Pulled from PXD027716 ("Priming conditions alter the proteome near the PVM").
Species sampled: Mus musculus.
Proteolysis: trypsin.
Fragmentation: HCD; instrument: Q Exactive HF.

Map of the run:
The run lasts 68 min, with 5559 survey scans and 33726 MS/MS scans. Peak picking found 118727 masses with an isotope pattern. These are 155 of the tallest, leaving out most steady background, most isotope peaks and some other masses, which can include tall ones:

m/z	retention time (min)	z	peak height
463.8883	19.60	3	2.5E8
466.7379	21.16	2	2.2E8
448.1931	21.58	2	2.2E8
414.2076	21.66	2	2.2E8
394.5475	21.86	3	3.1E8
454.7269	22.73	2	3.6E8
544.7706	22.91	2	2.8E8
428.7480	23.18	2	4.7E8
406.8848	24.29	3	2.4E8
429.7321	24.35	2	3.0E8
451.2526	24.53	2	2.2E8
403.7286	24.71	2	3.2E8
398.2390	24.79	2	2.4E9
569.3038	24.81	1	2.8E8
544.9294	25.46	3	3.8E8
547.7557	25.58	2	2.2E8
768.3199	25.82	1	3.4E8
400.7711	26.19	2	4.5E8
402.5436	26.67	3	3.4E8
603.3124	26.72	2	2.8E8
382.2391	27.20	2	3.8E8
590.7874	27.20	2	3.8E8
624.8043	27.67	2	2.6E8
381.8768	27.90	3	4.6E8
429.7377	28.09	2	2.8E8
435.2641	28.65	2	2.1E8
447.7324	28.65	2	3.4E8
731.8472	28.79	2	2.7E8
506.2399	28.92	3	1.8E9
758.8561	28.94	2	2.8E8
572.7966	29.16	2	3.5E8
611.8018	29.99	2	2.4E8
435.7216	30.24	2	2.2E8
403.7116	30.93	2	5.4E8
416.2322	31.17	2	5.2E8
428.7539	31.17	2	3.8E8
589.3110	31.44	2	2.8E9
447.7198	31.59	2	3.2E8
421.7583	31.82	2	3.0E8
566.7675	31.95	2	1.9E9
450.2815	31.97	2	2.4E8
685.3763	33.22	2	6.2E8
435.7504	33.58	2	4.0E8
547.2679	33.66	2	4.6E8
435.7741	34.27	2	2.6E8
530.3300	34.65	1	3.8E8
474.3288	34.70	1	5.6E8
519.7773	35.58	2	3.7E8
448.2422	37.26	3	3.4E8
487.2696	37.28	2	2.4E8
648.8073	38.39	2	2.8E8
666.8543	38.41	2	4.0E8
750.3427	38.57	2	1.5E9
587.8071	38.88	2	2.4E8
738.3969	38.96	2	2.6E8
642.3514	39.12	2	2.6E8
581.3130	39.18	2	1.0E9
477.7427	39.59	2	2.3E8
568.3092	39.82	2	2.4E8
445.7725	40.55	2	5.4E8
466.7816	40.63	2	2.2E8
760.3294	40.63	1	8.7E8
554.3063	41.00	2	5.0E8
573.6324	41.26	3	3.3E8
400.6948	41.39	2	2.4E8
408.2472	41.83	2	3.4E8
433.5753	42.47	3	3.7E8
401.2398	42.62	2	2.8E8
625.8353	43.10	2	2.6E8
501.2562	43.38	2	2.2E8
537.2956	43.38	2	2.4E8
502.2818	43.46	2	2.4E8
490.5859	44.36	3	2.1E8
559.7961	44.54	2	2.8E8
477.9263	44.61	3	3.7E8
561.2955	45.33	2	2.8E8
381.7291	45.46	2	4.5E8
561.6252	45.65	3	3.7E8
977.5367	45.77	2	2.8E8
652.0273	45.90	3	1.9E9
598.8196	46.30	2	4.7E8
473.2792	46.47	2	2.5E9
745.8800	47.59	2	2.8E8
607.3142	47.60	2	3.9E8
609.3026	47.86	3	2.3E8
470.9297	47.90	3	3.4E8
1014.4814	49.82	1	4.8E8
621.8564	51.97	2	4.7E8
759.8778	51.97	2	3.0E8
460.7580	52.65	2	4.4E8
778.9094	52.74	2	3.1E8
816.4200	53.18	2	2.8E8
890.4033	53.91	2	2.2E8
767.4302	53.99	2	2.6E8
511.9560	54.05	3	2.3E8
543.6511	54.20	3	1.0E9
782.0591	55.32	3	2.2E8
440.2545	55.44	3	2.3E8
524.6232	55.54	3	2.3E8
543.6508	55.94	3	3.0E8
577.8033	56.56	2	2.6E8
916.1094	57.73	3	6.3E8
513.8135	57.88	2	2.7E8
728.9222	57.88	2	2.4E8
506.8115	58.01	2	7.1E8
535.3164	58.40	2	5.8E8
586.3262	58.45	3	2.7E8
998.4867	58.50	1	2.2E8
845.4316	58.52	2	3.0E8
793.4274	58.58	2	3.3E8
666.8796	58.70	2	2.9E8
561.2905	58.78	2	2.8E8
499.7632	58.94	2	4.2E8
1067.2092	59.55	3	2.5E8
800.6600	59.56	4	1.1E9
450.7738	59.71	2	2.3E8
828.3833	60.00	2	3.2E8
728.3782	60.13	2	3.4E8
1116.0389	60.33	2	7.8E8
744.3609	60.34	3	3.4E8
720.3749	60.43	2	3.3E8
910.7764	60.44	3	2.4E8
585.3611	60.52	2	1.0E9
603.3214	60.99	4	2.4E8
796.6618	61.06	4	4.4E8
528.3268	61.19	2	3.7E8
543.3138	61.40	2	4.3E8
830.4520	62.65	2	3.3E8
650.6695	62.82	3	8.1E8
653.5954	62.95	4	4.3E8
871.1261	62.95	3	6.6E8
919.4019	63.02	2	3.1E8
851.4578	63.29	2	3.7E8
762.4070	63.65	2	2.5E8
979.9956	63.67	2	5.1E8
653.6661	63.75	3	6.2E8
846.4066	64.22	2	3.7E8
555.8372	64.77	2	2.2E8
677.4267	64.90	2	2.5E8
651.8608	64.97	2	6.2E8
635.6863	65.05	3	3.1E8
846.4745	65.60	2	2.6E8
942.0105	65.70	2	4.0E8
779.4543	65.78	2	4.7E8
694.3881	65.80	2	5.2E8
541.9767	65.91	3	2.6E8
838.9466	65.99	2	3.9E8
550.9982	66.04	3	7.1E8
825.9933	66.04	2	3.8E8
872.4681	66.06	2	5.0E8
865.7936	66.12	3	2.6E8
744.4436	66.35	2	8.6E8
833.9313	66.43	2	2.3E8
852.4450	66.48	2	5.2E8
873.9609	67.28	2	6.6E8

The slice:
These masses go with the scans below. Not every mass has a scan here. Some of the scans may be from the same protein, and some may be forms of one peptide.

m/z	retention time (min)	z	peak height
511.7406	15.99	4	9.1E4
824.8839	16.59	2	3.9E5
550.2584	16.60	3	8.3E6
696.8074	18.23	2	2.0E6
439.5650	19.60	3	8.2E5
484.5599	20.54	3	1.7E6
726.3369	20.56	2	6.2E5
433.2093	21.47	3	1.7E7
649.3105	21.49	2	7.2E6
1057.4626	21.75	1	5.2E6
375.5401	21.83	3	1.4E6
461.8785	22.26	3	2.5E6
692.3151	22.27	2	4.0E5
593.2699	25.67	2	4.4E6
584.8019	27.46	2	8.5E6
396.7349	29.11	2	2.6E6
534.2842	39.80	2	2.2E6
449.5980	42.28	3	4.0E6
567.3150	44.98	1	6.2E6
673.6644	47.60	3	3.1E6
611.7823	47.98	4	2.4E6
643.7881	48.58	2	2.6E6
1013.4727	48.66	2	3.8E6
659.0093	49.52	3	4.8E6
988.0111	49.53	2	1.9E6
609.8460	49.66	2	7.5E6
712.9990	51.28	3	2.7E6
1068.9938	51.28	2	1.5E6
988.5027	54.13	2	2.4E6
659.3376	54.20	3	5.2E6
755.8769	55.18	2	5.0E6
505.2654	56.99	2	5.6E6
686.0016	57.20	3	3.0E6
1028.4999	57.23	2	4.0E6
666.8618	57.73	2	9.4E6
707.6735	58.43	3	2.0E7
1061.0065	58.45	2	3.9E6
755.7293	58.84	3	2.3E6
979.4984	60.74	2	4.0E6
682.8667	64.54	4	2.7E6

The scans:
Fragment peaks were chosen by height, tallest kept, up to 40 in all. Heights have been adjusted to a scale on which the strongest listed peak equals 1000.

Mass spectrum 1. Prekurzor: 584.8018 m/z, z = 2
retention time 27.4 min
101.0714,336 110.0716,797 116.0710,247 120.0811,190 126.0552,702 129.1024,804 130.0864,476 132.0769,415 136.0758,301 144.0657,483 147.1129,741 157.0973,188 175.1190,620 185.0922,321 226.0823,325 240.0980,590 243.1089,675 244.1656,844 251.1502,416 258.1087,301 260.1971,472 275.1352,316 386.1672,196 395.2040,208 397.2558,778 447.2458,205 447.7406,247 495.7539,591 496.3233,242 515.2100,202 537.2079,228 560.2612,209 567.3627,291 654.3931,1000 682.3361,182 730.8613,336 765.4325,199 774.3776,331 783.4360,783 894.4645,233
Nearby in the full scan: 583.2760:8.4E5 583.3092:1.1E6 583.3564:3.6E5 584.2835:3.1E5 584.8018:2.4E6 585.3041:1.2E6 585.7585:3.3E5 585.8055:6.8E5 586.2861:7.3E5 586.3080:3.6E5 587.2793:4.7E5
Candidate: [Acetyl]-TNQESAVHLK, confident
Source protein: Isoform 1 of Cytosolic 5'-nucleotidase 3A (Nt5c3a, Q9D020-1)
Annotation:
101.0714  imm Q
110.0716  imm H
116.0710  a1
129.1024  y1-H2O
130.0864  y1-NH3
144.0657  b1
147.1129  y1
240.0980  b2-H2O
243.1089  internal NQ
251.1502  internal HL
258.1087  b2
260.1971  y2
386.1672  b3
395.2040  internal SAVH
397.2558  y3
447.2458  y8-H2O(2+)
447.7406  y8-NH3(2+)
496.3233  y4
515.2100  b4
567.3627  y5
654.3931  y6
765.4325  y7-H2O
783.4360  y7
894.4645  y8-NH3

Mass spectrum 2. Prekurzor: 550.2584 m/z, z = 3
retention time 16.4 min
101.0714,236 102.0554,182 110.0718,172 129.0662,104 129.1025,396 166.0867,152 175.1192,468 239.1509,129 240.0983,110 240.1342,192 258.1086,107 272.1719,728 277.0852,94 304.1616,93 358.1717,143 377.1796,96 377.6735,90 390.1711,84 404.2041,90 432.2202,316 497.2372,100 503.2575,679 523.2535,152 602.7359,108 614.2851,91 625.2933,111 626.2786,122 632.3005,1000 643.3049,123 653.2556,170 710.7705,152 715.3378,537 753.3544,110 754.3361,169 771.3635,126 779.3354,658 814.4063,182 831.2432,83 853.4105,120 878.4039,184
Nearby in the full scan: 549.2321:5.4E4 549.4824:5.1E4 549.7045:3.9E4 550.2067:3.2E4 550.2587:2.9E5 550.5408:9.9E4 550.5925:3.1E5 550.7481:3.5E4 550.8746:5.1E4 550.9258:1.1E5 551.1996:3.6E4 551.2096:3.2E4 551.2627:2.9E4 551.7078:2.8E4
Candidate: QKEQEQVM[Oxidation]EAQER, confident
Source protein: Guanylate-binding protein 3 (Gbp3, Q61107)
Annotation:
101.0714  a1
102.0554  imm E
175.1192  y1
239.1509  b2-H2O
240.0983  internal EQ-H2O
240.1342  b2-NH3
258.1086  internal EQ
277.0852  internal M[Oxidation]E
304.1616  y2
358.1717  y6-CH4SO(2+)
377.1796  b6-H2O(2+)
377.6735  b6-NH3(2+)
390.1711  y6(2+)
432.2202  y3
497.2372  b4-NH3
503.2575  y4
614.2851  y5-H2O
625.2933  b5-H2O
626.2786  b5-NH3
632.3005  y5
643.3049  b5
715.3378  y6-CH4SO
753.3544  b6-H2O
754.3361  b6-NH3
771.3635  b6
779.3354  y6
814.4063  y7-CH4SO
853.4105  b7-NH3
878.4039  y7

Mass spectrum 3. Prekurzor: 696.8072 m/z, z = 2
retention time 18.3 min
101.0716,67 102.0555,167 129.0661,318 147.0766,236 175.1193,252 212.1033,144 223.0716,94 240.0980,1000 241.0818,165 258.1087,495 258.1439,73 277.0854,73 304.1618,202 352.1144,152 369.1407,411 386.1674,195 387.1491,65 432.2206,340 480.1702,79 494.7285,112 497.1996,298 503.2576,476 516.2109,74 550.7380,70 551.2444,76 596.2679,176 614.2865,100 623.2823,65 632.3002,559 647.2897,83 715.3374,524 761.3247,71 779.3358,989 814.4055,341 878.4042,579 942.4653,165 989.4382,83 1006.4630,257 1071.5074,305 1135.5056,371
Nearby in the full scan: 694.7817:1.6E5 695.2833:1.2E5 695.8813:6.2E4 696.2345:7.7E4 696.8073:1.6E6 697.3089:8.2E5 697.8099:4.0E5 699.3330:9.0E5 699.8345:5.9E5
Compared with scan 2, the neutral mass is about 256.15 Da lighter. The peaks in common include that scan's y1, y2, y3, y4, y5, y6 and y7. Moved by the same mass: scan 2's b5 to 387.1491 (b3 here).
Candidate: EQEQVM[Oxidation]EAQER, confident
Source protein: Guanylate-binding protein 3 (Gbp3, Q61107)
Annotation:
101.0716  imm Q
102.0555  a1
175.1193  y1
240.0980  b2-H2O
241.0818  b2-NH3
258.1087  b2
277.0854  internal M[Oxidation]E
304.1618  y2
369.1407  b3-H2O
386.1674  internal QEQ
387.1491  b3
432.2206  y3
494.7285  y8-H2O(2+)
497.1996  b4-H2O
503.2576  y4
596.2679  b5-H2O
623.2823  y10-H2O(2+)
632.3002  y5
715.3374  y6-CH4SO
779.3358  y6
814.4055  y7-CH4SO
878.4042  y7
942.4653  y8-CH4SO
989.4382  y8-NH3
1006.4630  y8
1071.5074  y9-CH4SO
1135.5056  y9

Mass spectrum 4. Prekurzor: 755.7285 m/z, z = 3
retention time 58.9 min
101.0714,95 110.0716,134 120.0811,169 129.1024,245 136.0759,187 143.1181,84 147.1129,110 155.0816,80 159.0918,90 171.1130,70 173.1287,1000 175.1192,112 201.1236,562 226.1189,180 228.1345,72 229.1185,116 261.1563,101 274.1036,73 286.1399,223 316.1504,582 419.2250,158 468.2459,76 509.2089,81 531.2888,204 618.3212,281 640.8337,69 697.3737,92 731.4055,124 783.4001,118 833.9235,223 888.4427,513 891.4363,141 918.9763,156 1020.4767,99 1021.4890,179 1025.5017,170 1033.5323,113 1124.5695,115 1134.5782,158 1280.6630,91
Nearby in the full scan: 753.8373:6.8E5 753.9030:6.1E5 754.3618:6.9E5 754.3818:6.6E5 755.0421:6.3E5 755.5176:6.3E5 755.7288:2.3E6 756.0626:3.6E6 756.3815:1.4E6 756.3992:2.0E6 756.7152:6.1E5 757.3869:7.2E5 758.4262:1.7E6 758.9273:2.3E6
Candidate: TVDLGLTGDLGVVHPSLGDSANK, confident
Source protein: Complex I assembly factor ACAD9, mitochondrial (Acad9, Q8JZN5)
Annotation:
110.0716  imm H
129.1024  y1-H2O
143.1181  internal LG-CO
147.1129  y1
171.1130  internal LG
173.1287  a2
201.1236  b2
229.1185  internal DL
261.1563  y2
274.1036  internal TGD
286.1399  internal DLG
316.1504  b3
419.2250  y4
468.2459  b5-H2O
640.8337  y13(2+)
697.3737  y14(2+)
783.4001  y16(2+)
833.9235  y17(2+)
888.4427  y9
918.9763  y19(2+)
1025.5017  y10
1124.5695  y11
1280.6630  y13

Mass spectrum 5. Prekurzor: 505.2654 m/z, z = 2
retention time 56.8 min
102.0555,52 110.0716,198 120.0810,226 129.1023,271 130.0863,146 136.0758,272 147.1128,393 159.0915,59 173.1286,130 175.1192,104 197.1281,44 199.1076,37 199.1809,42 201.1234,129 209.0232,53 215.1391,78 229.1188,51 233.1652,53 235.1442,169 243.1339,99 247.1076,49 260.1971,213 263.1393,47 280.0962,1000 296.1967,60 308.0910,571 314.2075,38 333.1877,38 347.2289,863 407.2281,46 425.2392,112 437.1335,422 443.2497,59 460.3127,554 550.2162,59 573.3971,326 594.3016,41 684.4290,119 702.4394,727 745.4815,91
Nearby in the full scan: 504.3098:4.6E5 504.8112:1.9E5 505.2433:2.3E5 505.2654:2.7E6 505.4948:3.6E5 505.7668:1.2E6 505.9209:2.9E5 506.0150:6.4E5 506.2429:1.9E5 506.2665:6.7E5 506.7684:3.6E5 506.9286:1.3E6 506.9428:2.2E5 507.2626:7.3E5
Candidate: C[Trioxidation]GVEIISLK, fairly confident
Source protein: Long-chain-fatty-acid--CoA ligase 1 (Acsl1, P41216)
Annotation:
102.0555  imm E
129.1023  y1-H2O
130.0863  y1-NH3
147.1128  y1
173.1286  internal IS-CO
201.1234  internal IS
209.0232  b2
215.1391  internal EI-CO
229.1188  internal VE
243.1339  internal EI
260.1971  y2
280.0962  a3
296.1967  internal IIS-H2O
308.0910  b3
314.2075  internal IIS
347.2289  y3
437.1335  b4
443.2497  internal EIIS
460.3127  y4
550.2162  b5
573.3971  y5
684.4290  y6-H2O
702.4394  y6

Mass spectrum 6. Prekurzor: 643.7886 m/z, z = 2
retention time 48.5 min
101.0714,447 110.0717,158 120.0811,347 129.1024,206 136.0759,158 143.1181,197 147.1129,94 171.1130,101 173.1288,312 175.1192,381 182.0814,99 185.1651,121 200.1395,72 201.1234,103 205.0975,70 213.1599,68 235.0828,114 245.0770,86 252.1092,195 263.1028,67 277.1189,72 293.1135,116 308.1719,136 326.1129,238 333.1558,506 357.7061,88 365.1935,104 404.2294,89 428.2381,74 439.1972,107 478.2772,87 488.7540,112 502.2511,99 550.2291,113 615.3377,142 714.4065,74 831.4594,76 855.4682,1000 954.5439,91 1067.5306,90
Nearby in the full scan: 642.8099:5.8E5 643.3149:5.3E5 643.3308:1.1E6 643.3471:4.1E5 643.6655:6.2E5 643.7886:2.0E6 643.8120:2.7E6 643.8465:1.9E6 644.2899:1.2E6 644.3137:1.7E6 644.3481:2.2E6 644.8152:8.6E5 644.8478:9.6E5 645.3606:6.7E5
Candidate: GLQGSFEELC[Trioxidation]R, tentative
Source protein: Long-chain-fatty-acid--CoA ligase 1 (Acsl1, P41216), if the peptide is right
Annotation:
101.0714  imm Q
120.0811  imm F
143.1181  a2
171.1130  b2
175.1192  y1
326.1129  y2
439.1972  y3
550.2291  y4-H2O

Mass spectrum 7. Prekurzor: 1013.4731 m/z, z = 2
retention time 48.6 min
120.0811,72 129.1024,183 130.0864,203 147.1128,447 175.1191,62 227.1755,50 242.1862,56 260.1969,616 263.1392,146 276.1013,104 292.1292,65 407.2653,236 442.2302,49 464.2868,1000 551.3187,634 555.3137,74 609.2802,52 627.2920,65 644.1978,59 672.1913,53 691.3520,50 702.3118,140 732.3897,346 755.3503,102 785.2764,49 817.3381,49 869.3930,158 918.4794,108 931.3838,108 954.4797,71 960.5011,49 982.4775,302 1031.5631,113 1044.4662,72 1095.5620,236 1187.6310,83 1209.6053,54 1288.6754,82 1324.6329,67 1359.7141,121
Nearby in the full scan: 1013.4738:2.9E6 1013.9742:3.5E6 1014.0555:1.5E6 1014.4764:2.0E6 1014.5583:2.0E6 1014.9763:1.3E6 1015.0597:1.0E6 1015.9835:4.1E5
Candidate: GAM[Oxidation]ITHQNIINDC[Trioxidation]SGFIK, fairly confident
Source protein: Long-chain-fatty-acid--CoA ligase 1 (Acsl1, P41216)
Annotation:
120.0811  imm F
129.1024  y1-H2O
130.0864  y1-NH3
147.1128  y1
227.1755  internal II
242.1862  y2-H2O
260.1969  y2
276.1013  b3
292.1292  internal SGF
407.2653  y3
464.2868  y4
551.3187  y5
609.2802  b6-H2O
627.2920  b6
691.3520  b7-CH4SO
702.3118  y6
755.3503  b7
817.3381  y7
869.3930  b8
918.4794  b9-CH4SO
931.3838  y8
954.4797  a9
982.4775  b9
1031.5631  b10-CH4SO
1044.4662  y9
1095.5620  b10
1209.6053  b11
1324.6329  b12

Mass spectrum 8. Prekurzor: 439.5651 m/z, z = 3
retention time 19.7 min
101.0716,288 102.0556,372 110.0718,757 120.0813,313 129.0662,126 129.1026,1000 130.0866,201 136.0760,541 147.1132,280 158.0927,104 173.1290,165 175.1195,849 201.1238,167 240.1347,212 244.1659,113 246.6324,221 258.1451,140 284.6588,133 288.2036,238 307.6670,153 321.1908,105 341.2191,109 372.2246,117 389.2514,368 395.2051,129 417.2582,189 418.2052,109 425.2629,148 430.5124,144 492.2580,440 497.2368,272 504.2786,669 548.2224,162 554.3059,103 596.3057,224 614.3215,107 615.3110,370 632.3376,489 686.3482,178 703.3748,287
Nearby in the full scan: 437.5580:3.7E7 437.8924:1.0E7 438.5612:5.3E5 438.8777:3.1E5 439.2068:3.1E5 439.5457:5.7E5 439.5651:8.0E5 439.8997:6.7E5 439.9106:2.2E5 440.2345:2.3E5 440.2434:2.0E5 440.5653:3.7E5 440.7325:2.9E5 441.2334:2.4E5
Candidate: EKQEVAQDTLR, confident
Source protein: Torsin-1A-interacting protein 2 (Tor1aip2, Q8BYU6)
Annotation:
101.0716  imm Q
102.0556  a1
158.0927  y1-NH3
175.1195  y1
240.1347  b2-H2O
258.1451  b2
288.2036  y2
372.2246  y3-NH3
389.2514  y3
497.2368  b4-H2O
504.2786  y4
596.3057  b5-H2O
614.3215  b5
615.3110  y5-NH3
632.3376  y5
686.3482  y6-NH3
703.3748  y6

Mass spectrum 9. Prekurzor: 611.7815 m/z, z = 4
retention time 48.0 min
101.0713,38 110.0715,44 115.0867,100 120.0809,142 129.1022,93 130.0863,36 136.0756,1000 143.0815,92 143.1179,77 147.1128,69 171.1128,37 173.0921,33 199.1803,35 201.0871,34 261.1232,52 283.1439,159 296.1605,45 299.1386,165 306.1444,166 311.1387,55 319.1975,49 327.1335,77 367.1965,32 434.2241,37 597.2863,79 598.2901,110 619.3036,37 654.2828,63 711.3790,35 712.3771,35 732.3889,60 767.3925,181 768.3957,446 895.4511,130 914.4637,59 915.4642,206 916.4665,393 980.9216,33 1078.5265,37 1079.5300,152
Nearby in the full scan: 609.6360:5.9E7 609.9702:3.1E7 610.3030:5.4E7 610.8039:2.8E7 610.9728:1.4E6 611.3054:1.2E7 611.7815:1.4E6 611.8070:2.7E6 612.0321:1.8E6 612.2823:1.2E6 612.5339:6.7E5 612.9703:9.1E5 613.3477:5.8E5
Candidate: EAIAVFM[Oxidation]EHSFKDDEQEFQK, tentative
Source protein: Guanylate-binding protein 3 (Gbp3, Q61107), if the peptide is right
Annotation:
101.0713  imm Q
110.0715  imm H
120.0809  imm F
129.1022  y1-H2O
130.0863  y1-NH3
147.1128  y1
173.0921  a2
201.0871  b2
296.1605  b3-H2O
367.1965  b4-H2O
654.2828  y15(3+)
980.9216  y15(2+)
Probably mixed in: AAYFGIYDTAK [z=2] - b2 143.0815, b3 306.1444, y3 319.1975, y4 434.2241, y5 597.2863, y7 767.3925, y8 914.4637

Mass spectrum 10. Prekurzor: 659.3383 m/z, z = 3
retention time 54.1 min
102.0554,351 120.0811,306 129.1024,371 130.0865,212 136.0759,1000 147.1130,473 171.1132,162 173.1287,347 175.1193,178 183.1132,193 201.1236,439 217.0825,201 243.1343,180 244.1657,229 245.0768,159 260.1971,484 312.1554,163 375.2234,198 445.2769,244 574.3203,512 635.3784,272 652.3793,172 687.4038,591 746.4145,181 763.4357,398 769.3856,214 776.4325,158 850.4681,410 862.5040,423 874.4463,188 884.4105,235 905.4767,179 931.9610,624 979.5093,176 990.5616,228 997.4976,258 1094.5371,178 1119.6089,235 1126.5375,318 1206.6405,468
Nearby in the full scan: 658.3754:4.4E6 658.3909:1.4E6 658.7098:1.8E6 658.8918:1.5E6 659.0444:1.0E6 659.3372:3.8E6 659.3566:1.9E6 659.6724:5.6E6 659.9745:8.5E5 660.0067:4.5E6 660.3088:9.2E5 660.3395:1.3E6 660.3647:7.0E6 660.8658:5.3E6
Candidate: LN[Deamidated]GRPITEDEYLENALK, confident
Source protein: Guanylate-binding protein 3 (Gbp3, Q61107)
Annotation:
102.0554  imm E
129.1024  y1-H2O
130.0865  y1-NH3
136.0759  imm Y
147.1130  y1
201.1236  a2
217.0825  internal ED-CO
243.1343  internal LE
245.0768  internal ED
260.1971  y2
445.2769  y4
574.3203  y5
652.3793  b6
687.4038  y6
850.4681  y7
874.4463  y15(2+)
931.9610  y16(2+)
979.5093  y8
997.4976  b9
1094.5371  y9
1126.5375  b10

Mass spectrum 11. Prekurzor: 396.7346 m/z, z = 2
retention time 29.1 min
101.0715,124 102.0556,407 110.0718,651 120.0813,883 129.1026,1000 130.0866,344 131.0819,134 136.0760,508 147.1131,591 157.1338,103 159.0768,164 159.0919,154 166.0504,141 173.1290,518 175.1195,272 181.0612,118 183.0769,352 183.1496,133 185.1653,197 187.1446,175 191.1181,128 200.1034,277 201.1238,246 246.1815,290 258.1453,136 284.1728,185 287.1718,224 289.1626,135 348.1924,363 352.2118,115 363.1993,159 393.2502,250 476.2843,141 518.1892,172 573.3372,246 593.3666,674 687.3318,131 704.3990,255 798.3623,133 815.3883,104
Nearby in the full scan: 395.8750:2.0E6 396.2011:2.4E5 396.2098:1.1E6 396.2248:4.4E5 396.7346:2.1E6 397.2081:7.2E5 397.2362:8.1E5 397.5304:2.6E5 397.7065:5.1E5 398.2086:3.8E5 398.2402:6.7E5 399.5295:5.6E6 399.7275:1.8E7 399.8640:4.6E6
Candidate: AQSLFVK, confident
Source protein: Dedicator of cytokinesis protein 11 (Dock11, A2AF47)
Annotation:
101.0715  imm Q
120.0813  imm F
129.1026  y1-H2O
130.0866  y1-NH3
147.1131  y1
183.0769  b2-NH3
200.1034  b2
246.1815  y2
348.1924  internal SLF
352.2118  y6-H2O(2+)
393.2502  y3
593.3666  y5
704.3990  y6-NH3

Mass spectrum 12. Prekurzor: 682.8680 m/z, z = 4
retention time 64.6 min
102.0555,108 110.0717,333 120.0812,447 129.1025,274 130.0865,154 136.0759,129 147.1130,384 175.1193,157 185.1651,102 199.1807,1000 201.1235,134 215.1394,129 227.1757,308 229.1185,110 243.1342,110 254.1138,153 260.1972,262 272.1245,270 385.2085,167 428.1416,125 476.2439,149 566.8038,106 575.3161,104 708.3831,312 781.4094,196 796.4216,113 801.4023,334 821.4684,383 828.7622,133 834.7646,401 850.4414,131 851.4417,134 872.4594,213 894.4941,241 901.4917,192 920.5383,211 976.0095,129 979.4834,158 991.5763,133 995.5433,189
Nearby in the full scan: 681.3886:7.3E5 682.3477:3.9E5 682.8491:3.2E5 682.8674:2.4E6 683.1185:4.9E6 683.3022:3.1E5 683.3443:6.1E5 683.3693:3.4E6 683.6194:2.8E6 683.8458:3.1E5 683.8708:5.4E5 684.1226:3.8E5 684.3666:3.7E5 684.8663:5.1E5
Candidate: ILDSVLHHLVPAWDHTLGTFSEIK, fairly confident
Source protein: E3 ubiquitin-protein ligase HECTD3 (Hectd3, Q3U487)
Annotation:
102.0555  imm E
110.0717  imm H
120.0812  imm F
129.1025  y1-H2O
130.0865  y1-NH3
147.1130  y1
199.1807  a2
201.1235  internal LD-CO
215.1394  internal TL
227.1757  b2
229.1185  internal LD
243.1342  internal EI
260.1972  y2
566.8038  y10(2+)
781.4094  y7
796.4216  y21(3+)
801.4023  y14(2+)
834.7646  y22(3+)
872.4594  y23(3+)
894.4941  y8
976.0095  y17(2+)
995.5433  y9

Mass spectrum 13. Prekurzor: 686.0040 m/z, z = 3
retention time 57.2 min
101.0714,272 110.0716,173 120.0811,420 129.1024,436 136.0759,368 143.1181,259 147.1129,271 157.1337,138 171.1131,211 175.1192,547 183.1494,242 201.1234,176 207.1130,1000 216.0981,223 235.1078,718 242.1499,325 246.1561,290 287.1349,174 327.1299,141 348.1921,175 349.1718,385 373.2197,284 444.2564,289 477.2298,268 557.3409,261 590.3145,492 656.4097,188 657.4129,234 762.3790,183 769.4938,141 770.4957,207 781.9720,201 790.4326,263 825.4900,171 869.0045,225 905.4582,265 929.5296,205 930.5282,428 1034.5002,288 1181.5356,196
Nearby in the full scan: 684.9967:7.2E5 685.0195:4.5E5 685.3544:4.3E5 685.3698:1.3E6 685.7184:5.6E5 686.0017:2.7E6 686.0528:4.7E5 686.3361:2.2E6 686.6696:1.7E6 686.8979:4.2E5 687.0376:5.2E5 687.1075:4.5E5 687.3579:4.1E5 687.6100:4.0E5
Candidate: SFLQSQAIM[Oxidation]EDSILQSDK, confident
Source protein: Guanylate-binding protein 3 (Gbp3, Q61107)
Annotation:
101.0714  imm Q
120.0811  imm F
129.1024  y1-H2O
147.1129  y1
201.1234  internal SI
207.1130  a2
216.0981  internal QS
235.1078  b2
242.1499  internal LQ
287.1349  internal SQA
348.1921  b3
349.1718  y3
477.2298  y4
590.3145  y5
762.3790  b7
790.4326  y7
905.4582  y8
1034.5002  y9
1181.5356  y10
Probably mixed in: GDGPIC[Carbamidomethyl]LVLAPTR [z=2] - y1 175.1192, b4 327.1299, y3 373.2197, y4 444.2564, y5 557.3409, y6 656.4097, y7 769.4938, y8 929.5296

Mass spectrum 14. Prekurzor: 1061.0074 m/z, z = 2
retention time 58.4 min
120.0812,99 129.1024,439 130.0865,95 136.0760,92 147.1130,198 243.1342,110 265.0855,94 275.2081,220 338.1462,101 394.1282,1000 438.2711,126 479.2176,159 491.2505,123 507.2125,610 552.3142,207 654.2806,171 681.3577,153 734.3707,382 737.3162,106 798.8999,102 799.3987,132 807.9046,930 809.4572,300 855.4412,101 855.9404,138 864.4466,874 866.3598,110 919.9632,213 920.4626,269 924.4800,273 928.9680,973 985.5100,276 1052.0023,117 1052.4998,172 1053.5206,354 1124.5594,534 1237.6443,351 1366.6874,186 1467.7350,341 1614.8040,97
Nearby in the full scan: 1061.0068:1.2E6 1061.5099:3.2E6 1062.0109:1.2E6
Candidate: C[Trioxidation]LELFTELAEDKENYKK, fairly confident
Source protein: Heat shock protein HSP 90-alpha (Hsp90aa1, P07901)
Annotation:
120.0812  imm F
129.1024  y1-H2O
130.0865  y1-NH3
136.0760  imm Y
147.1130  y1
243.1342  internal LE
265.0855  b2
275.2081  y2
394.1282  b3
438.2711  y3
479.2176  a4
491.2505  internal ELFT
507.2125  b4
552.3142  y4
654.2806  b5
681.3577  y5
734.3707  y12(2+)
737.3162  b6-H2O
798.8999  y13-H2O(2+)
799.3987  y13-NH3(2+)
807.9046  y13(2+)
809.4572  y6
855.4412  y14-H2O(2+)
855.9404  y14-NH3(2+)
864.4466  y14(2+)
866.3598  b7-H2O
919.9632  y15-H2O(2+)
920.4626  y15-NH3(2+)
924.4800  y7
928.9680  y15(2+)
985.5100  y16(2+)
1052.0023  parent-H2O(2+)
1052.4998  parent-NH3(2+)
1053.5206  y8
1124.5594  y9
1237.6443  y10
1366.6874  y11
1467.7350  y12
1614.8040  y13

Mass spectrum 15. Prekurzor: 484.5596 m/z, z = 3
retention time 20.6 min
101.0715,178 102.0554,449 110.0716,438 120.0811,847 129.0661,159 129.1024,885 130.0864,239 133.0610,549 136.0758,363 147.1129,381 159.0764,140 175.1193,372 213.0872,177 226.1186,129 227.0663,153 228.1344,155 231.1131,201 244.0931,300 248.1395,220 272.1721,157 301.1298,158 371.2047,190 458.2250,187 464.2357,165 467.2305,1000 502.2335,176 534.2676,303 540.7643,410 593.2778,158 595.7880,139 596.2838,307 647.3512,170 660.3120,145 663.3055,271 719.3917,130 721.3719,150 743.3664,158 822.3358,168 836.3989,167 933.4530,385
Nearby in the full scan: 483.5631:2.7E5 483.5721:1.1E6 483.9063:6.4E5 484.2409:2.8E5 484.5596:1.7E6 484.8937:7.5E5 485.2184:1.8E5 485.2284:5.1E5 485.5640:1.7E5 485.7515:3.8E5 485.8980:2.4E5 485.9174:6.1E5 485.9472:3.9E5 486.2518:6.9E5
Candidate: DQQFPDKETSEK, confident
Source protein: Baculoviral IAP repeat-containing protein 1b (Naip2, Q9QUK4) (or a close relative)
Annotation:
101.0715  imm Q
102.0554  imm E
120.0811  imm F
129.1024  y1-H2O
130.0864  y1-NH3
147.1129  y1
213.0872  internal PD
227.0663  b2-NH3
244.0931  b2
458.2250  y8-H2O(2+)
464.2357  y4
467.2305  y8(2+)
540.7643  y9(2+)
593.2778  y5
595.7880  y10-H2O(2+)
596.2838  y10-NH3(2+)
660.3120  y11-NH3(2+)
721.3719  y6
836.3989  y7
933.4530  y8

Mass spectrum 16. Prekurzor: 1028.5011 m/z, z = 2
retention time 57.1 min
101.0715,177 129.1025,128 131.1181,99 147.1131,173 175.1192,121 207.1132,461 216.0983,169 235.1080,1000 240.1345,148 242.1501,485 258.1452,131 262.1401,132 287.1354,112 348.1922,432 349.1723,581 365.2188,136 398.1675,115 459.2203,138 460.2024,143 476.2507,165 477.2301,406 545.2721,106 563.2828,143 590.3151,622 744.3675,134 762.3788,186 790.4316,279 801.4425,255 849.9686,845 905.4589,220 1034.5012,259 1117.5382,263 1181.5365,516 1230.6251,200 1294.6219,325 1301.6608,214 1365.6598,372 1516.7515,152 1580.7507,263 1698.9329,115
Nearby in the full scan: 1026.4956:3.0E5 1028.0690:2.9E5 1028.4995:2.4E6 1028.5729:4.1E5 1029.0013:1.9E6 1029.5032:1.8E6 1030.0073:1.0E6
The same neutral mass as scan 13, in a different charge state and at about the same time. Recurring here: scan 13's y1, y3, y4, y5, y7, y8, y9 and y10.
Candidate: SFLQSQAIM[Oxidation]EDSILQSDK, confident
Source protein: Guanylate-binding protein 3 (Gbp3, Q61107)
Annotation:
101.0715  imm Q
129.1025  y1-H2O
147.1131  y1
207.1132  a2
216.0983  internal QS
235.1080  b2
242.1501  internal LQ
262.1401  y2
287.1354  internal SQA
348.1922  b3
349.1723  y3
459.2203  b4-NH3
460.2024  y4-NH3
476.2507  b4
477.2301  y4
545.2721  b5-H2O
563.2828  b5
590.3151  y5
744.3675  b7-H2O
762.3788  b7
790.4316  y7
905.4589  y8
1034.5012  y9
1117.5382  y10-CH4SO
1181.5365  y10
1230.6251  y11-CH4SO
1294.6219  y11
1301.6608  y12-CH4SO
1365.6598  y12
1516.7515  y14-CH4SO
1580.7507  y14

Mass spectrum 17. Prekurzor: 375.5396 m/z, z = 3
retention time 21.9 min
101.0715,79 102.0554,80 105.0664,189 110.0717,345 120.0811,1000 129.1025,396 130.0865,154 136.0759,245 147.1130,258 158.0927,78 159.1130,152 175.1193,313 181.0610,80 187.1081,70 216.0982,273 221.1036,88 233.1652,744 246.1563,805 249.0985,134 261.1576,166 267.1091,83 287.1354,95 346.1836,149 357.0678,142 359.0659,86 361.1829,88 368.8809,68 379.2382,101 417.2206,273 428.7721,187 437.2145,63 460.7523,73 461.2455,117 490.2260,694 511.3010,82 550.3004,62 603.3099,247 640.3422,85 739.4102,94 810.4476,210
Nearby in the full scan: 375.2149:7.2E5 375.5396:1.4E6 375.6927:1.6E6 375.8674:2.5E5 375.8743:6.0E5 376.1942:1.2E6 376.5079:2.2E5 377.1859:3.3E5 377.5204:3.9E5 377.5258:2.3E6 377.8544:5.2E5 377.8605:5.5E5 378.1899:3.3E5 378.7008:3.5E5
Candidate: LGVSHLGEQGK, tentative; alternatively ILEEENHIK, doubtful
Source protein: Elongin-A (Eloa, Q8CB77), if the peptide is right
Annotation, assuming the first:
101.0715  imm Q
102.0554  imm E
110.0717  imm H
129.1025  y1-H2O
130.0865  y1-NH3
147.1130  y1
187.1081  y2-NH3
461.2455  b9(2+)

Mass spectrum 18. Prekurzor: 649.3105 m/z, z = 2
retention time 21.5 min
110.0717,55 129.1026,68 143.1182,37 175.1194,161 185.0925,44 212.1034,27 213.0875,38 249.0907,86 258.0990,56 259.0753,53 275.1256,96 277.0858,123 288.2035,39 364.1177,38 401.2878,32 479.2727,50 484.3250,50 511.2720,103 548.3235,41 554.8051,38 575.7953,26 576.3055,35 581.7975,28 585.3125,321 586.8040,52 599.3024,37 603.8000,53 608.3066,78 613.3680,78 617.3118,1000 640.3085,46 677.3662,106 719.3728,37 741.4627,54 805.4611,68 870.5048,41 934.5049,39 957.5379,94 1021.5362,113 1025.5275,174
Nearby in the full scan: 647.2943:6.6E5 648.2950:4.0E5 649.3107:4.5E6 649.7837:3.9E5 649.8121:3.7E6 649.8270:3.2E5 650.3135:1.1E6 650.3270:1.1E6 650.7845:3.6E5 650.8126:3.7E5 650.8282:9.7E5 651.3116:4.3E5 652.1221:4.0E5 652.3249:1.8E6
Candidate: M[Oxidation]ESEKEM[Oxidation]LLR, confident
Source protein: Guanylate-binding protein 3 (Gbp3, Q61107)
Annotation:
175.1194  y1
213.0875  b2-CH4SO
249.0907  a2
259.0753  b2-H2O
277.0858  b2
288.2035  y2
364.1177  b3
401.2878  y3
479.2727  y8-CH4SO(2+)
484.3250  y4-CH4SO
511.2720  y8(2+)
548.3235  y4
575.7953  y9(2+)
613.3680  y5-CH4SO
617.3118  parent-CH4SO(2+)
640.3085  parent-H2O(2+)
677.3662  y5
741.4627  y6-CH4SO
805.4611  y6
870.5048  y7-CH4SO
934.5049  y7
957.5379  y8-CH4SO
1021.5362  y8

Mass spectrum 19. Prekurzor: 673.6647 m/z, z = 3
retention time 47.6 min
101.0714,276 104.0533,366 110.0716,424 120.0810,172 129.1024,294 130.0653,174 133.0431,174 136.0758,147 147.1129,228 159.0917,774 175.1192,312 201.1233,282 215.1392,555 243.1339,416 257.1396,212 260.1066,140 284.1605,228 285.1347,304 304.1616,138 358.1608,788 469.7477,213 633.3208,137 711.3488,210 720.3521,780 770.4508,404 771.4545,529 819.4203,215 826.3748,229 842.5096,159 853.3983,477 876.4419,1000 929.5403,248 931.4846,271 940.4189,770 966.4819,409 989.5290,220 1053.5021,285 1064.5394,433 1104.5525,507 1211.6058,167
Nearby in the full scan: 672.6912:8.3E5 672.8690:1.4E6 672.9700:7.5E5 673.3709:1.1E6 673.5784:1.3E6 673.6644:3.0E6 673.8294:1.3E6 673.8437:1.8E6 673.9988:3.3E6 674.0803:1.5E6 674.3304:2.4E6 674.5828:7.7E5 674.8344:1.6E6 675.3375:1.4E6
Candidate: GAMITHQNIINDC[Carbamidomethyl]SGFIK, fairly confident
Source protein: Long-chain-fatty-acid--CoA ligase 1 (Acsl1, P41216)
Annotation:
101.0714  a2
104.0533  imm M
110.0716  imm H
120.0810  imm F
129.1024  y1-H2O
133.0431  imm C(cam)
147.1129  y1
260.1066  b3
711.3488  y6
826.3748  y7
853.3983  b8
940.4189  y8
966.4819  b9
1053.5021  y9
Probably mixed in: LEDLGVSSLEER [z=2] - y1 175.1192, b2 243.1339, y2 304.1616, b3 358.1608, y5 633.3208, y6 720.3521, y7 819.4203, y8 876.4419, y9 989.5290, y10 1104.5525

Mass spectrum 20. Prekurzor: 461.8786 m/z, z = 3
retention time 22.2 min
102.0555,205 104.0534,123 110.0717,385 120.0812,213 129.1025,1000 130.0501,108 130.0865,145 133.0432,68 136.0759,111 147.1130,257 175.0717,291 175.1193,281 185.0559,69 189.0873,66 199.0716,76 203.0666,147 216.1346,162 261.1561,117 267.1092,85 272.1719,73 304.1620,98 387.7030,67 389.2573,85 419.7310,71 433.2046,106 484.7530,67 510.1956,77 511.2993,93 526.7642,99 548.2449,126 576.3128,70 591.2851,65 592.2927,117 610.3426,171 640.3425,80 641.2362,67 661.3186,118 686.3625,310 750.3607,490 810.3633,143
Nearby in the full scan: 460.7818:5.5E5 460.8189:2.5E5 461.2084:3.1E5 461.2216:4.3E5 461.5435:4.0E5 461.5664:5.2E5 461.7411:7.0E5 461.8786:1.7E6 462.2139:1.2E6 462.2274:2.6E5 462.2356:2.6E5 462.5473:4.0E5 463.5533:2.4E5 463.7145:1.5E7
Candidate: DSESSKPSFM[Oxidation]PR, fairly confident
Source protein: E3 ubiquitin-protein ligase HECTD3 (Hectd3, Q3U487)
Annotation:
102.0555  imm E
104.0534  imm M
120.0812  imm F
175.0717  a2
175.1193  y1
185.0559  b2-H2O
203.0666  b2
272.1719  y2
526.7642  y9(2+)
591.2851  y10(2+)
686.3625  y6-CH4SO
750.3607  y6

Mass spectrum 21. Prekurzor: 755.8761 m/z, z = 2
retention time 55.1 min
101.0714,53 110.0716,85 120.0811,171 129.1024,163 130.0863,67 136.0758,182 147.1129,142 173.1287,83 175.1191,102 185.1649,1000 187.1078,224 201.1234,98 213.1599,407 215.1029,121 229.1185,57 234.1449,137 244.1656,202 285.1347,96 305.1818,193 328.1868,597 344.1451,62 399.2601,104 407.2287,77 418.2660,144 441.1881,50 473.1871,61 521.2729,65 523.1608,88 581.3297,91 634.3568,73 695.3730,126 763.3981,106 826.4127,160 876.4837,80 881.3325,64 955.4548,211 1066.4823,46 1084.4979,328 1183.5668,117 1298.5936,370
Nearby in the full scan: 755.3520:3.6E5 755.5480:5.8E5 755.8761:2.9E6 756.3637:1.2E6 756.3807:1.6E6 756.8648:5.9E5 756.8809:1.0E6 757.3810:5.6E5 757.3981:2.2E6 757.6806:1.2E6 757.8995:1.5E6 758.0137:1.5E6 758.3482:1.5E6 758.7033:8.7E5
Candidate: LVDVEEMNYLASK, confident
Source protein: Long-chain-fatty-acid--CoA ligase 1 (Acsl1, P41216)
Annotation:
129.1024  y1-H2O
130.0863  y1-NH3
136.0758  imm Y
147.1129  y1
185.1649  a2
187.1078  internal VD-CO
201.1234  internal VE-CO
213.1599  b2
215.1029  internal VD
229.1185  internal VE
234.1449  y2
305.1818  y3
328.1868  b3
344.1451  internal DVE
418.2660  y4
473.1871  internal DVEE
581.3297  y5
695.3730  y6
826.4127  y7
955.4548  y8
1066.4823  y9-H2O
1084.4979  y9
1183.5668  y10
1298.5936  y11

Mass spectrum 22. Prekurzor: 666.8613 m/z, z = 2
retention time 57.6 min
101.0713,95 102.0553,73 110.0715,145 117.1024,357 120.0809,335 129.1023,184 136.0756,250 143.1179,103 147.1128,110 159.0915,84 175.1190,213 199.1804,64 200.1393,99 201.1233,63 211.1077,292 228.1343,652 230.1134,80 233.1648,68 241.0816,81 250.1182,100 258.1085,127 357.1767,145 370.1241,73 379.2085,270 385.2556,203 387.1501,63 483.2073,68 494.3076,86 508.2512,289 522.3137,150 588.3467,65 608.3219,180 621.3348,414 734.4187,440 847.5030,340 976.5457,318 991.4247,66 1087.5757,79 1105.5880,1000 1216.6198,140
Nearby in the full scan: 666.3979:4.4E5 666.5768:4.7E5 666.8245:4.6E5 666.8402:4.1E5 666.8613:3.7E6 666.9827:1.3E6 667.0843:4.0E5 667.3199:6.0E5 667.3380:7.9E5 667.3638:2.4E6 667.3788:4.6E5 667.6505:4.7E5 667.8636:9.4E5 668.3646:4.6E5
Candidate: VQEELLIEGFR, confident
Source protein: Guanylate-binding protein 3 (Gbp3, Q61107)
Annotation:
101.0713  imm Q
102.0553  imm E
120.0809  imm F
175.1190  y1
200.1393  a2
211.1077  b2-NH3
228.1343  b2
230.1134  internal QE-CO
258.1085  internal QE
357.1767  b3
379.2085  y3
387.1501  internal QEE
508.2512  y4
608.3219  y10-H2O(2+)
621.3348  y5
734.4187  y6
847.5030  y7
976.5457  y8
1087.5757  y9-H2O
1105.5880  y9
1216.6198  y10-NH3

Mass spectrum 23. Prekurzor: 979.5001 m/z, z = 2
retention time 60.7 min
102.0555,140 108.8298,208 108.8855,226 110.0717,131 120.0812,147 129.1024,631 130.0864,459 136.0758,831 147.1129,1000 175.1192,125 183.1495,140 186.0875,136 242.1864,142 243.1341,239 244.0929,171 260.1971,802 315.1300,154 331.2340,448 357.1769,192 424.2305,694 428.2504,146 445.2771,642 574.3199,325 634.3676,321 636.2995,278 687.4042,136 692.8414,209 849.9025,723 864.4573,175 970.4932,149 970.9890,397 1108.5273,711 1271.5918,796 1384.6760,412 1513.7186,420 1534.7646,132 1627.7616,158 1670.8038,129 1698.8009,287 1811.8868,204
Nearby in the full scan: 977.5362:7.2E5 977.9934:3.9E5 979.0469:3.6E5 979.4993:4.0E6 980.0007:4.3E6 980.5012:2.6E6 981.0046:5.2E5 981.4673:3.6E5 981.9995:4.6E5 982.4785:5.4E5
Against scan 10, this peptide measures about 18.01 Da lighter. The peaks in common include that scan's y1, y2, y4, y5 and y6. Shifted by that mass: that scan's b6 to 634.3676, b10 to 1108.5273.
Candidate: LN[Ammonia-loss]GRPITEDEYLENALK, leaning
Source protein: Guanylate-binding protein 3 (Gbp3, Q61107), if the peptide is right
Annotation:
102.0555  imm E
129.1024  y1-H2O
130.0864  y1-NH3
136.0758  imm Y
147.1129  y1
186.0875  internal NA
242.1864  y2-H2O
243.1341  internal LE
244.0929  internal EN
260.1971  y2
315.1300  internal ENA
331.2340  y3
357.1769  internal LEN
424.2305  b4
428.2504  y4-NH3
445.2771  y4
574.3199  y5
634.3676  b6
636.2995  b11(2+)
687.4042  y6
692.8414  b12(2+)
849.9025  b15(2+)
864.4573  b8
970.4932  parent-H2O(2+)
970.9890  parent-NH3(2+)
1108.5273  b10
1271.5918  b11
1384.6760  b12
1513.7186  b13
1534.7646  y13
1627.7616  b14
1670.8038  a15
1698.8009  b15
1811.8868  b16

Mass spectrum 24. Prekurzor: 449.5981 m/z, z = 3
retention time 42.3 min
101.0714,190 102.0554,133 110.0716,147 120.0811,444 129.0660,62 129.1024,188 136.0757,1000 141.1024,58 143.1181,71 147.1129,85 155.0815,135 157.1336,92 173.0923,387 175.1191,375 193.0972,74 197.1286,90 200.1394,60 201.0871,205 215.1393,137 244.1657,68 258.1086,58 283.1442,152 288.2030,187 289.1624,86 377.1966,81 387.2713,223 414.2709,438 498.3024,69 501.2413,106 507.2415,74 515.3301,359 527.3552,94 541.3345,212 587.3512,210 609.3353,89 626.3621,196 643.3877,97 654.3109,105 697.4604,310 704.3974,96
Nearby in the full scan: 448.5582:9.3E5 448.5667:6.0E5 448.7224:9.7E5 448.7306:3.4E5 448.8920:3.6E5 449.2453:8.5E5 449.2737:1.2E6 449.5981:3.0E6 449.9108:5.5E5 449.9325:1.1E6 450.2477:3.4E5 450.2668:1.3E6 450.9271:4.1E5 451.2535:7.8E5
Candidate: KIELGYQQVLR, confident
Source protein: Guanylate-binding protein 3 (Gbp3, Q61107)
Annotation:
101.0714  imm Q
102.0554  imm E
136.0757  imm Y
175.1191  y1
288.2030  y2
387.2713  y3
498.3024  y4-NH3
515.3301  y4
541.3345  b5
626.3621  y5-NH3
643.3877  y5
704.3974  b6

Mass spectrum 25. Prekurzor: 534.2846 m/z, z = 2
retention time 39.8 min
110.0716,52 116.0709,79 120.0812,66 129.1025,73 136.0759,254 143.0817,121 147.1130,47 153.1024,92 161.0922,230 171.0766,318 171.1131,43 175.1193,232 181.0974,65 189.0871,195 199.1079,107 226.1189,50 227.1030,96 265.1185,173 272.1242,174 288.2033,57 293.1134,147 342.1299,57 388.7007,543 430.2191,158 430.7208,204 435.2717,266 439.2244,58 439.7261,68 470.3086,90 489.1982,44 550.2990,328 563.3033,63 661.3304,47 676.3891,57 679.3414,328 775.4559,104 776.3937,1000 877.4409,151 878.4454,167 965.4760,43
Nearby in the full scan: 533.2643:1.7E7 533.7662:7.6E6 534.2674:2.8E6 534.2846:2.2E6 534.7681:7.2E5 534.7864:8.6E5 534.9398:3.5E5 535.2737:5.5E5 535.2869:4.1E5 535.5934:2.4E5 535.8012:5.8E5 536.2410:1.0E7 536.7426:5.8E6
Candidate: YEVISEISK, fairly confident
Source protein: Dedicator of cytokinesis protein 11 (Dock11, A2AF47)
Annotation:
129.1025  y1-H2O
136.0759  imm Y
147.1130  y1
265.1185  a2
293.1134  b2
563.3033  y5
676.3891  y6
775.4559  y7
Probably mixed in: TSTPEDFIR [z=2] - y1 175.1193, b2 189.0871, y2 288.2033, y3 435.2717, y4 550.2990, y5 679.3414, y6 776.3937, y7 877.4409

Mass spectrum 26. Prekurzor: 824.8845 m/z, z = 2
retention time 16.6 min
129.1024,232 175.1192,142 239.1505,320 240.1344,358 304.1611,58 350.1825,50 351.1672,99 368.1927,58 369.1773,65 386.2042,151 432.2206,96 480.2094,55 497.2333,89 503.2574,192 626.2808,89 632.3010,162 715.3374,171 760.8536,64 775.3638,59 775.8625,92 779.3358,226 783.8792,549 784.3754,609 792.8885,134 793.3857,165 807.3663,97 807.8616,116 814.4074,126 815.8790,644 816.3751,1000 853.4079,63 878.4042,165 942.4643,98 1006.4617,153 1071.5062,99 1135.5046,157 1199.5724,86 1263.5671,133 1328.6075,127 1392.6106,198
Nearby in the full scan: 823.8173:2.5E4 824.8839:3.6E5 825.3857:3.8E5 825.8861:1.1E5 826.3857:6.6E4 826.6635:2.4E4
Same neutral mass as scan 2, at another charge and at about the same time. Shared peaks include that scan's y1, y2, y3, y4, y5, y6 and y7.
Candidate: QKEQEQVM[Oxidation]EAQER, confident
Source protein: Guanylate-binding protein 3 (Gbp3, Q61107)
Annotation:
175.1192  y1
239.1505  b2-H2O
240.1344  b2-NH3
304.1611  y2
368.1927  b3-H2O
369.1773  b3-NH3
386.2042  b3
432.2206  y3
497.2333  b4-NH3
503.2574  y4
626.2808  b5-NH3
632.3010  y5
715.3374  y6-CH4SO
760.8536  y12(2+)
779.3358  y6
792.8885  parent-CH4SO(2+)
793.3857  parent-CH4SO(2+)+i
814.4074  y7-CH4SO
815.8790  parent-H2O(2+)
816.3751  parent-NH3(2+)
853.4079  b7-NH3
878.4042  y7
942.4643  y8-CH4SO
1006.4617  y8
1071.5062  y9-CH4SO
1135.5046  y9
1199.5724  y10-CH4SO
1263.5671  y10
1328.6075  y11-CH4SO
1392.6106  y11

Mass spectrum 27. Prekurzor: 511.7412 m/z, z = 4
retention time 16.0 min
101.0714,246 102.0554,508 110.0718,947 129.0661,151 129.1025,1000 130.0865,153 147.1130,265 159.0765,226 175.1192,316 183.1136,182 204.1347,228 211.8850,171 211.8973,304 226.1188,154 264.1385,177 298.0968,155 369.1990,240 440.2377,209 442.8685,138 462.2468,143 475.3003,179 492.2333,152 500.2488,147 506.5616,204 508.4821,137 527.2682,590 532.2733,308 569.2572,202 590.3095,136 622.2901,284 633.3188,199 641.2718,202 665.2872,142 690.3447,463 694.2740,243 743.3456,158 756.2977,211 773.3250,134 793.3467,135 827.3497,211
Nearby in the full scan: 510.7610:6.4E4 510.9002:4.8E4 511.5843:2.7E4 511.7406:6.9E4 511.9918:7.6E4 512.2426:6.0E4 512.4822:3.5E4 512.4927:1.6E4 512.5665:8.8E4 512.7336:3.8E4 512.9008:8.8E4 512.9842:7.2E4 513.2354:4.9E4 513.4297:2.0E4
Candidate: HC[Carbamidomethyl]LTEDKVEGGQGGGDKEK, fairly confident
Source protein: Malignant fibrous histiocytoma-amplified sequence 1 homolog (Mfhas1, Q3V1N1)
Annotation:
101.0714  imm Q
102.0554  imm E
110.0718  imm H
129.1025  y1-H2O
130.0865  y1-NH3
147.1130  y1
298.0968  b2
492.2333  b8(2+)
633.3188  y6
641.2718  b5
690.3447  y7
756.2977  b6

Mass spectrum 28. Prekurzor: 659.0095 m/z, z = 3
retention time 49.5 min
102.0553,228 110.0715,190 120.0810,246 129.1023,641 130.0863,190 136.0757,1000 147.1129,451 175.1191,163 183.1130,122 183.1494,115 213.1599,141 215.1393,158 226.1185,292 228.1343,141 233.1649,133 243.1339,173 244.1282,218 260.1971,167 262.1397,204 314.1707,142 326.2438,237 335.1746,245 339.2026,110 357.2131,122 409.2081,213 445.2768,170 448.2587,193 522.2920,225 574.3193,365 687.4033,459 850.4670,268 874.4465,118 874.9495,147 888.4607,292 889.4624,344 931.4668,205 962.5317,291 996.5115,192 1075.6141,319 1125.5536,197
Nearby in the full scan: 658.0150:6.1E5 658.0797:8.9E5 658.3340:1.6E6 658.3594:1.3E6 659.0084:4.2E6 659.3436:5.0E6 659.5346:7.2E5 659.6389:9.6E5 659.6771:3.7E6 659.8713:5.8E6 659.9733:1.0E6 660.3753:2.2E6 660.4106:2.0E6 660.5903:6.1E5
Relative to scan 10, the neutral mass is about 0.99 Da lighter. Shared peaks include scan 10's y1, y2, y4, y5, y6, y7 and y15(2+). Shifted by that mass, divided by the ion's charge: scan 10's b9 to 996.5115, b10 to 1125.5536, y16(2+) to 931.4668.
Candidate: LNGRPITEDEYLENALK, confident
Source protein: Guanylate-binding protein 3 (Gbp3, Q61107)
Annotation:
102.0553  imm E
129.1023  y1-H2O
130.0863  y1-NH3
136.0757  imm Y
147.1129  y1
228.1343  b2
260.1971  y2
445.2768  y4
574.3193  y5
687.4033  y6
850.4670  y7
874.4465  y15(2+)
874.9495  y15(2+)+i
931.4668  y16(2+)
996.5115  b9
1125.5536  b10
Probably mixed in: DKLNNLVLFDK [z=2] - b2 244.1282, y2 262.1397, b3 357.2131, y3 409.2081, y4 522.2920, y8 962.5317, y9 1075.6141

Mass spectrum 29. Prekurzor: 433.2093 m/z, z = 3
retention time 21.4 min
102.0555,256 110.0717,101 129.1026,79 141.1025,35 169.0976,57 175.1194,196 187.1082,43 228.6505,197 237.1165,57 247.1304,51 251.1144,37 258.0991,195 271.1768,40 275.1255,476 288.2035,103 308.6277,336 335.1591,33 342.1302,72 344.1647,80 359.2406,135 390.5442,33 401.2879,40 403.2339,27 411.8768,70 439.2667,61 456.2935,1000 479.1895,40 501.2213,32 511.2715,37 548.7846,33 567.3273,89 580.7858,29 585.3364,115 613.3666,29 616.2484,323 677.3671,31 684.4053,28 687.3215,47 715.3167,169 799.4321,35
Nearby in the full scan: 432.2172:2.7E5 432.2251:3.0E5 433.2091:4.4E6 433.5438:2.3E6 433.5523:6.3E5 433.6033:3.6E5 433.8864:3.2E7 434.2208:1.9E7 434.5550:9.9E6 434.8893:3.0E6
Same neutral mass as scan 18, in a different charge state and at about the same time. The peaks in common include scan 18's y1, y2, y3, y5 and y8(2+).
Candidate: M[Oxidation]ESEKEM[Oxidation]LLR, fairly confident
Source protein: Guanylate-binding protein 3 (Gbp3, Q61107)
Annotation:
102.0555  imm E
175.1194  y1
271.1768  y2-NH3
288.2035  y2
401.2879  y3
403.2339  y6(2+)
411.8768  parent-CH4SO(3+)
511.2715  y8(2+)
613.3666  y5-CH4SO
677.3671  y5
Probably mixed in: HHPEDVEPALR [z=3] - b2 275.1255, y3 359.2406, y4 456.2935, b4 501.2213, y5 585.3364, b5 616.2484, y6 684.4053, b6 715.3167, y7 799.4321

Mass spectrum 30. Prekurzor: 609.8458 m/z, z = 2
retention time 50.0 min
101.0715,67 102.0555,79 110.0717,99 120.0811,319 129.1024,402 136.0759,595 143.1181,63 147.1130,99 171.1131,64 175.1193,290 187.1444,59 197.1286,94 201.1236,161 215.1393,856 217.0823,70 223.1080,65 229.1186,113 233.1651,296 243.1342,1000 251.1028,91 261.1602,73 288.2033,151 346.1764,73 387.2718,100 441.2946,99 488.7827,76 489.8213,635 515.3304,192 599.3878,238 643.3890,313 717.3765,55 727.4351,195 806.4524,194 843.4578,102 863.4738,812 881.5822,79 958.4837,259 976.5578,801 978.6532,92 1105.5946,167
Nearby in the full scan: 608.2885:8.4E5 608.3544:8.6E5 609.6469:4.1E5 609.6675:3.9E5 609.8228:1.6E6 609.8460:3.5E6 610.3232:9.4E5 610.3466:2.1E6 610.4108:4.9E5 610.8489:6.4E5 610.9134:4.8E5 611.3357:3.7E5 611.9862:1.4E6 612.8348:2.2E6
Against scan 24, this peptide measures about 128.10 Da lighter. The peaks in common include scan 24's y1, y2, y3, y4 and y5.
Candidate: IELGYQQVLR, confident
Source protein: Guanylate-binding protein 3 (Gbp3, Q61107)
Annotation:
101.0715  imm Q
102.0555  imm E
136.0759  imm Y
143.1181  internal LG-CO
171.1131  internal LG
175.1193  y1
215.1393  a2
243.1342  b2
288.2033  y2
387.2718  y3
488.7827  y8(2+)
515.3304  y4
643.3890  y5
806.4524  y6
863.4738  y7
976.5578  y8
1105.5946  y9

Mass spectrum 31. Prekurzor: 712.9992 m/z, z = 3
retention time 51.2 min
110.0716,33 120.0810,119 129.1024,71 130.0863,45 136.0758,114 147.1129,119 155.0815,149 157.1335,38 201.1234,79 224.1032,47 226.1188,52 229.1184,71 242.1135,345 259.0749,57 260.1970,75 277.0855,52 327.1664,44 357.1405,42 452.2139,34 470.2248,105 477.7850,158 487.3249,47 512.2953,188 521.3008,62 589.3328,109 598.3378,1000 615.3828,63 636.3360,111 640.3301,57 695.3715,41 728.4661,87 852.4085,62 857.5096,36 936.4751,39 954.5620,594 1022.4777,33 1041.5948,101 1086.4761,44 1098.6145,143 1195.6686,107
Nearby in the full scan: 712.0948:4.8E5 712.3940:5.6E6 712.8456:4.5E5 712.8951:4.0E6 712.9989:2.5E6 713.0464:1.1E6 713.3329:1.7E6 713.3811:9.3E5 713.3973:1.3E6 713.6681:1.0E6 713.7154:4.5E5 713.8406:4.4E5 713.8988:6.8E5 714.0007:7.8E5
Candidate: PQTALEYTFSM[Oxidation]SEPQTYK, fairly confident
Source protein: Sodium/potassium-transporting ATPase subunit beta-3 (Atp1b3, P97370)
Annotation:
120.0810  imm F
129.1024  y1-H2O
130.0863  y1-NH3
136.0758  imm Y
147.1129  y1
226.1188  b2
327.1664  b3
636.3360  y5
640.3301  b6
852.4085  y7
1022.4777  y9-CH4SO
1086.4761  y9

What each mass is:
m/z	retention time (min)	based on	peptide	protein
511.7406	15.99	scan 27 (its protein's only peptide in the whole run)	HC[Carbamidomethyl]LTEDKVEGGQGGGDKEK	Mfhas1 (rests on one peptide)
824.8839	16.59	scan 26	QKEQEQVM[Oxidation]EAQER	Gbp3
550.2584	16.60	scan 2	QKEQEQVM[Oxidation]EAQER	Gbp3
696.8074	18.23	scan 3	EQEQVM[Oxidation]EAQER	Gbp3
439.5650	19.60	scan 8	EKQEVAQDTLR	Tor1aip2
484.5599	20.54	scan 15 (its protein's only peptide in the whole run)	DQQFPDKETSEK	Naip2 (or a close relative) (rests on one peptide)
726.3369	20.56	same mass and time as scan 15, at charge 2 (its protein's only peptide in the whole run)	DQQFPDKETSEK	Naip2 (or a close relative) (rests on one peptide)
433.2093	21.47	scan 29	M[Oxidation]ESEKEM[Oxidation]LLR	Gbp3
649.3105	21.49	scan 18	M[Oxidation]ESEKEM[Oxidation]LLR	Gbp3
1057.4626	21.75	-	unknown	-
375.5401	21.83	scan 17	LGVSHLGEQGK (uncertain)	Eloa, if the peptide is right
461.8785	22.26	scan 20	DSESSKPSFM[Oxidation]PR	Hectd3
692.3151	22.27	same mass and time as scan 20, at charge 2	DSESSKPSFM[Oxidation]PR	Hectd3
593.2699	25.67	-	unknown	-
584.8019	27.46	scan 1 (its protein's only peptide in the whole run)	[Acetyl]-TNQESAVHLK	Nt5c3a (rests on one peptide)
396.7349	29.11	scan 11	AQSLFVK	Dock11
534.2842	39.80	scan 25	YEVISEISK	Dock11
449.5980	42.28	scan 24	KIELGYQQVLR	Gbp3
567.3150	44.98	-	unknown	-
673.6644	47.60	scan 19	GAMITHQNIINDC[Carbamidomethyl]SGFIK	Acsl1
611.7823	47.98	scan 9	EAIAVFM[Oxidation]EHSFKDDEQEFQK (uncertain)	Gbp3, if the peptide is right
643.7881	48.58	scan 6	GLQGSFEELC[Trioxidation]R (only a guess)	Acsl1, if the peptide is right
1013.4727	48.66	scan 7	GAM[Oxidation]ITHQNIINDC[Trioxidation]SGFIK	Acsl1
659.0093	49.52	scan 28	LNGRPITEDEYLENALK	Gbp3
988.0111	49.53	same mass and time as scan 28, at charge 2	LNGRPITEDEYLENALK	Gbp3
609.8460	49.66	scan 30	IELGYQQVLR	Gbp3
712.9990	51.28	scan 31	PQTALEYTFSM[Oxidation]SEPQTYK	Atp1b3
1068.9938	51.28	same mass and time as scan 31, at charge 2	PQTALEYTFSM[Oxidation]SEPQTYK	Atp1b3
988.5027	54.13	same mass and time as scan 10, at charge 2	LN[Deamidated]GRPITEDEYLENALK	Gbp3
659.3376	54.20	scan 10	LN[Deamidated]GRPITEDEYLENALK	Gbp3
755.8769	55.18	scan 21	LVDVEEMNYLASK	Acsl1
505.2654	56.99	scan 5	C[Trioxidation]GVEIISLK	Acsl1
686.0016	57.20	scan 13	SFLQSQAIM[Oxidation]EDSILQSDK	Gbp3
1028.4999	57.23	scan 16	SFLQSQAIM[Oxidation]EDSILQSDK	Gbp3
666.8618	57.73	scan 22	VQEELLIEGFR	Gbp3
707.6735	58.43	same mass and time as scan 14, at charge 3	C[Trioxidation]LELFTELAEDKENYKK	Hsp90aa1
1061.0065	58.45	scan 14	C[Trioxidation]LELFTELAEDKENYKK	Hsp90aa1
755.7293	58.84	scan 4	TVDLGLTGDLGVVHPSLGDSANK	Acad9
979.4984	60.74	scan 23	LN[Ammonia-loss]GRPITEDEYLENALK (uncertain)	Gbp3, if the peptide is right
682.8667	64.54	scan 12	ILDSVLHHLVPAWDHTLGTFSEIK	Hectd3

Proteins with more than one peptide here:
- Scans 2, 3, 10, 13, 16, 18, 22, 24, 26, 28, 29 and 30: 8 peptides of Guanylate-binding protein 3 (Gbp3, Q61107). These scans cover residues 183-199, 435-445, 456-473, 503-515, 528-537 and 549-559 of its 620 residues. Scans 9 and 23 may belong here too.
- Scans 5, 7, 19 and 21: 3 peptides of Long-chain-fatty-acid--CoA ligase 1 (Acsl1, P41216). These scans cover residues 242-250, 286-303 and 492-504 of its 699 residues. Scan 6 may belong here too.
- Scans 11 and 25: 2 peptides of Dedicator of cytokinesis protein 11 (Dock11, A2AF47). These scans cover residues 96-102 and 1712-1720 of its 2073 residues.
- Scans 12 and 20: 2 peptides of E3 ubiquitin-protein ligase HECTD3 (Hectd3, Q3U487). These scans cover residues 417-440 and 462-473 of its 861 residues.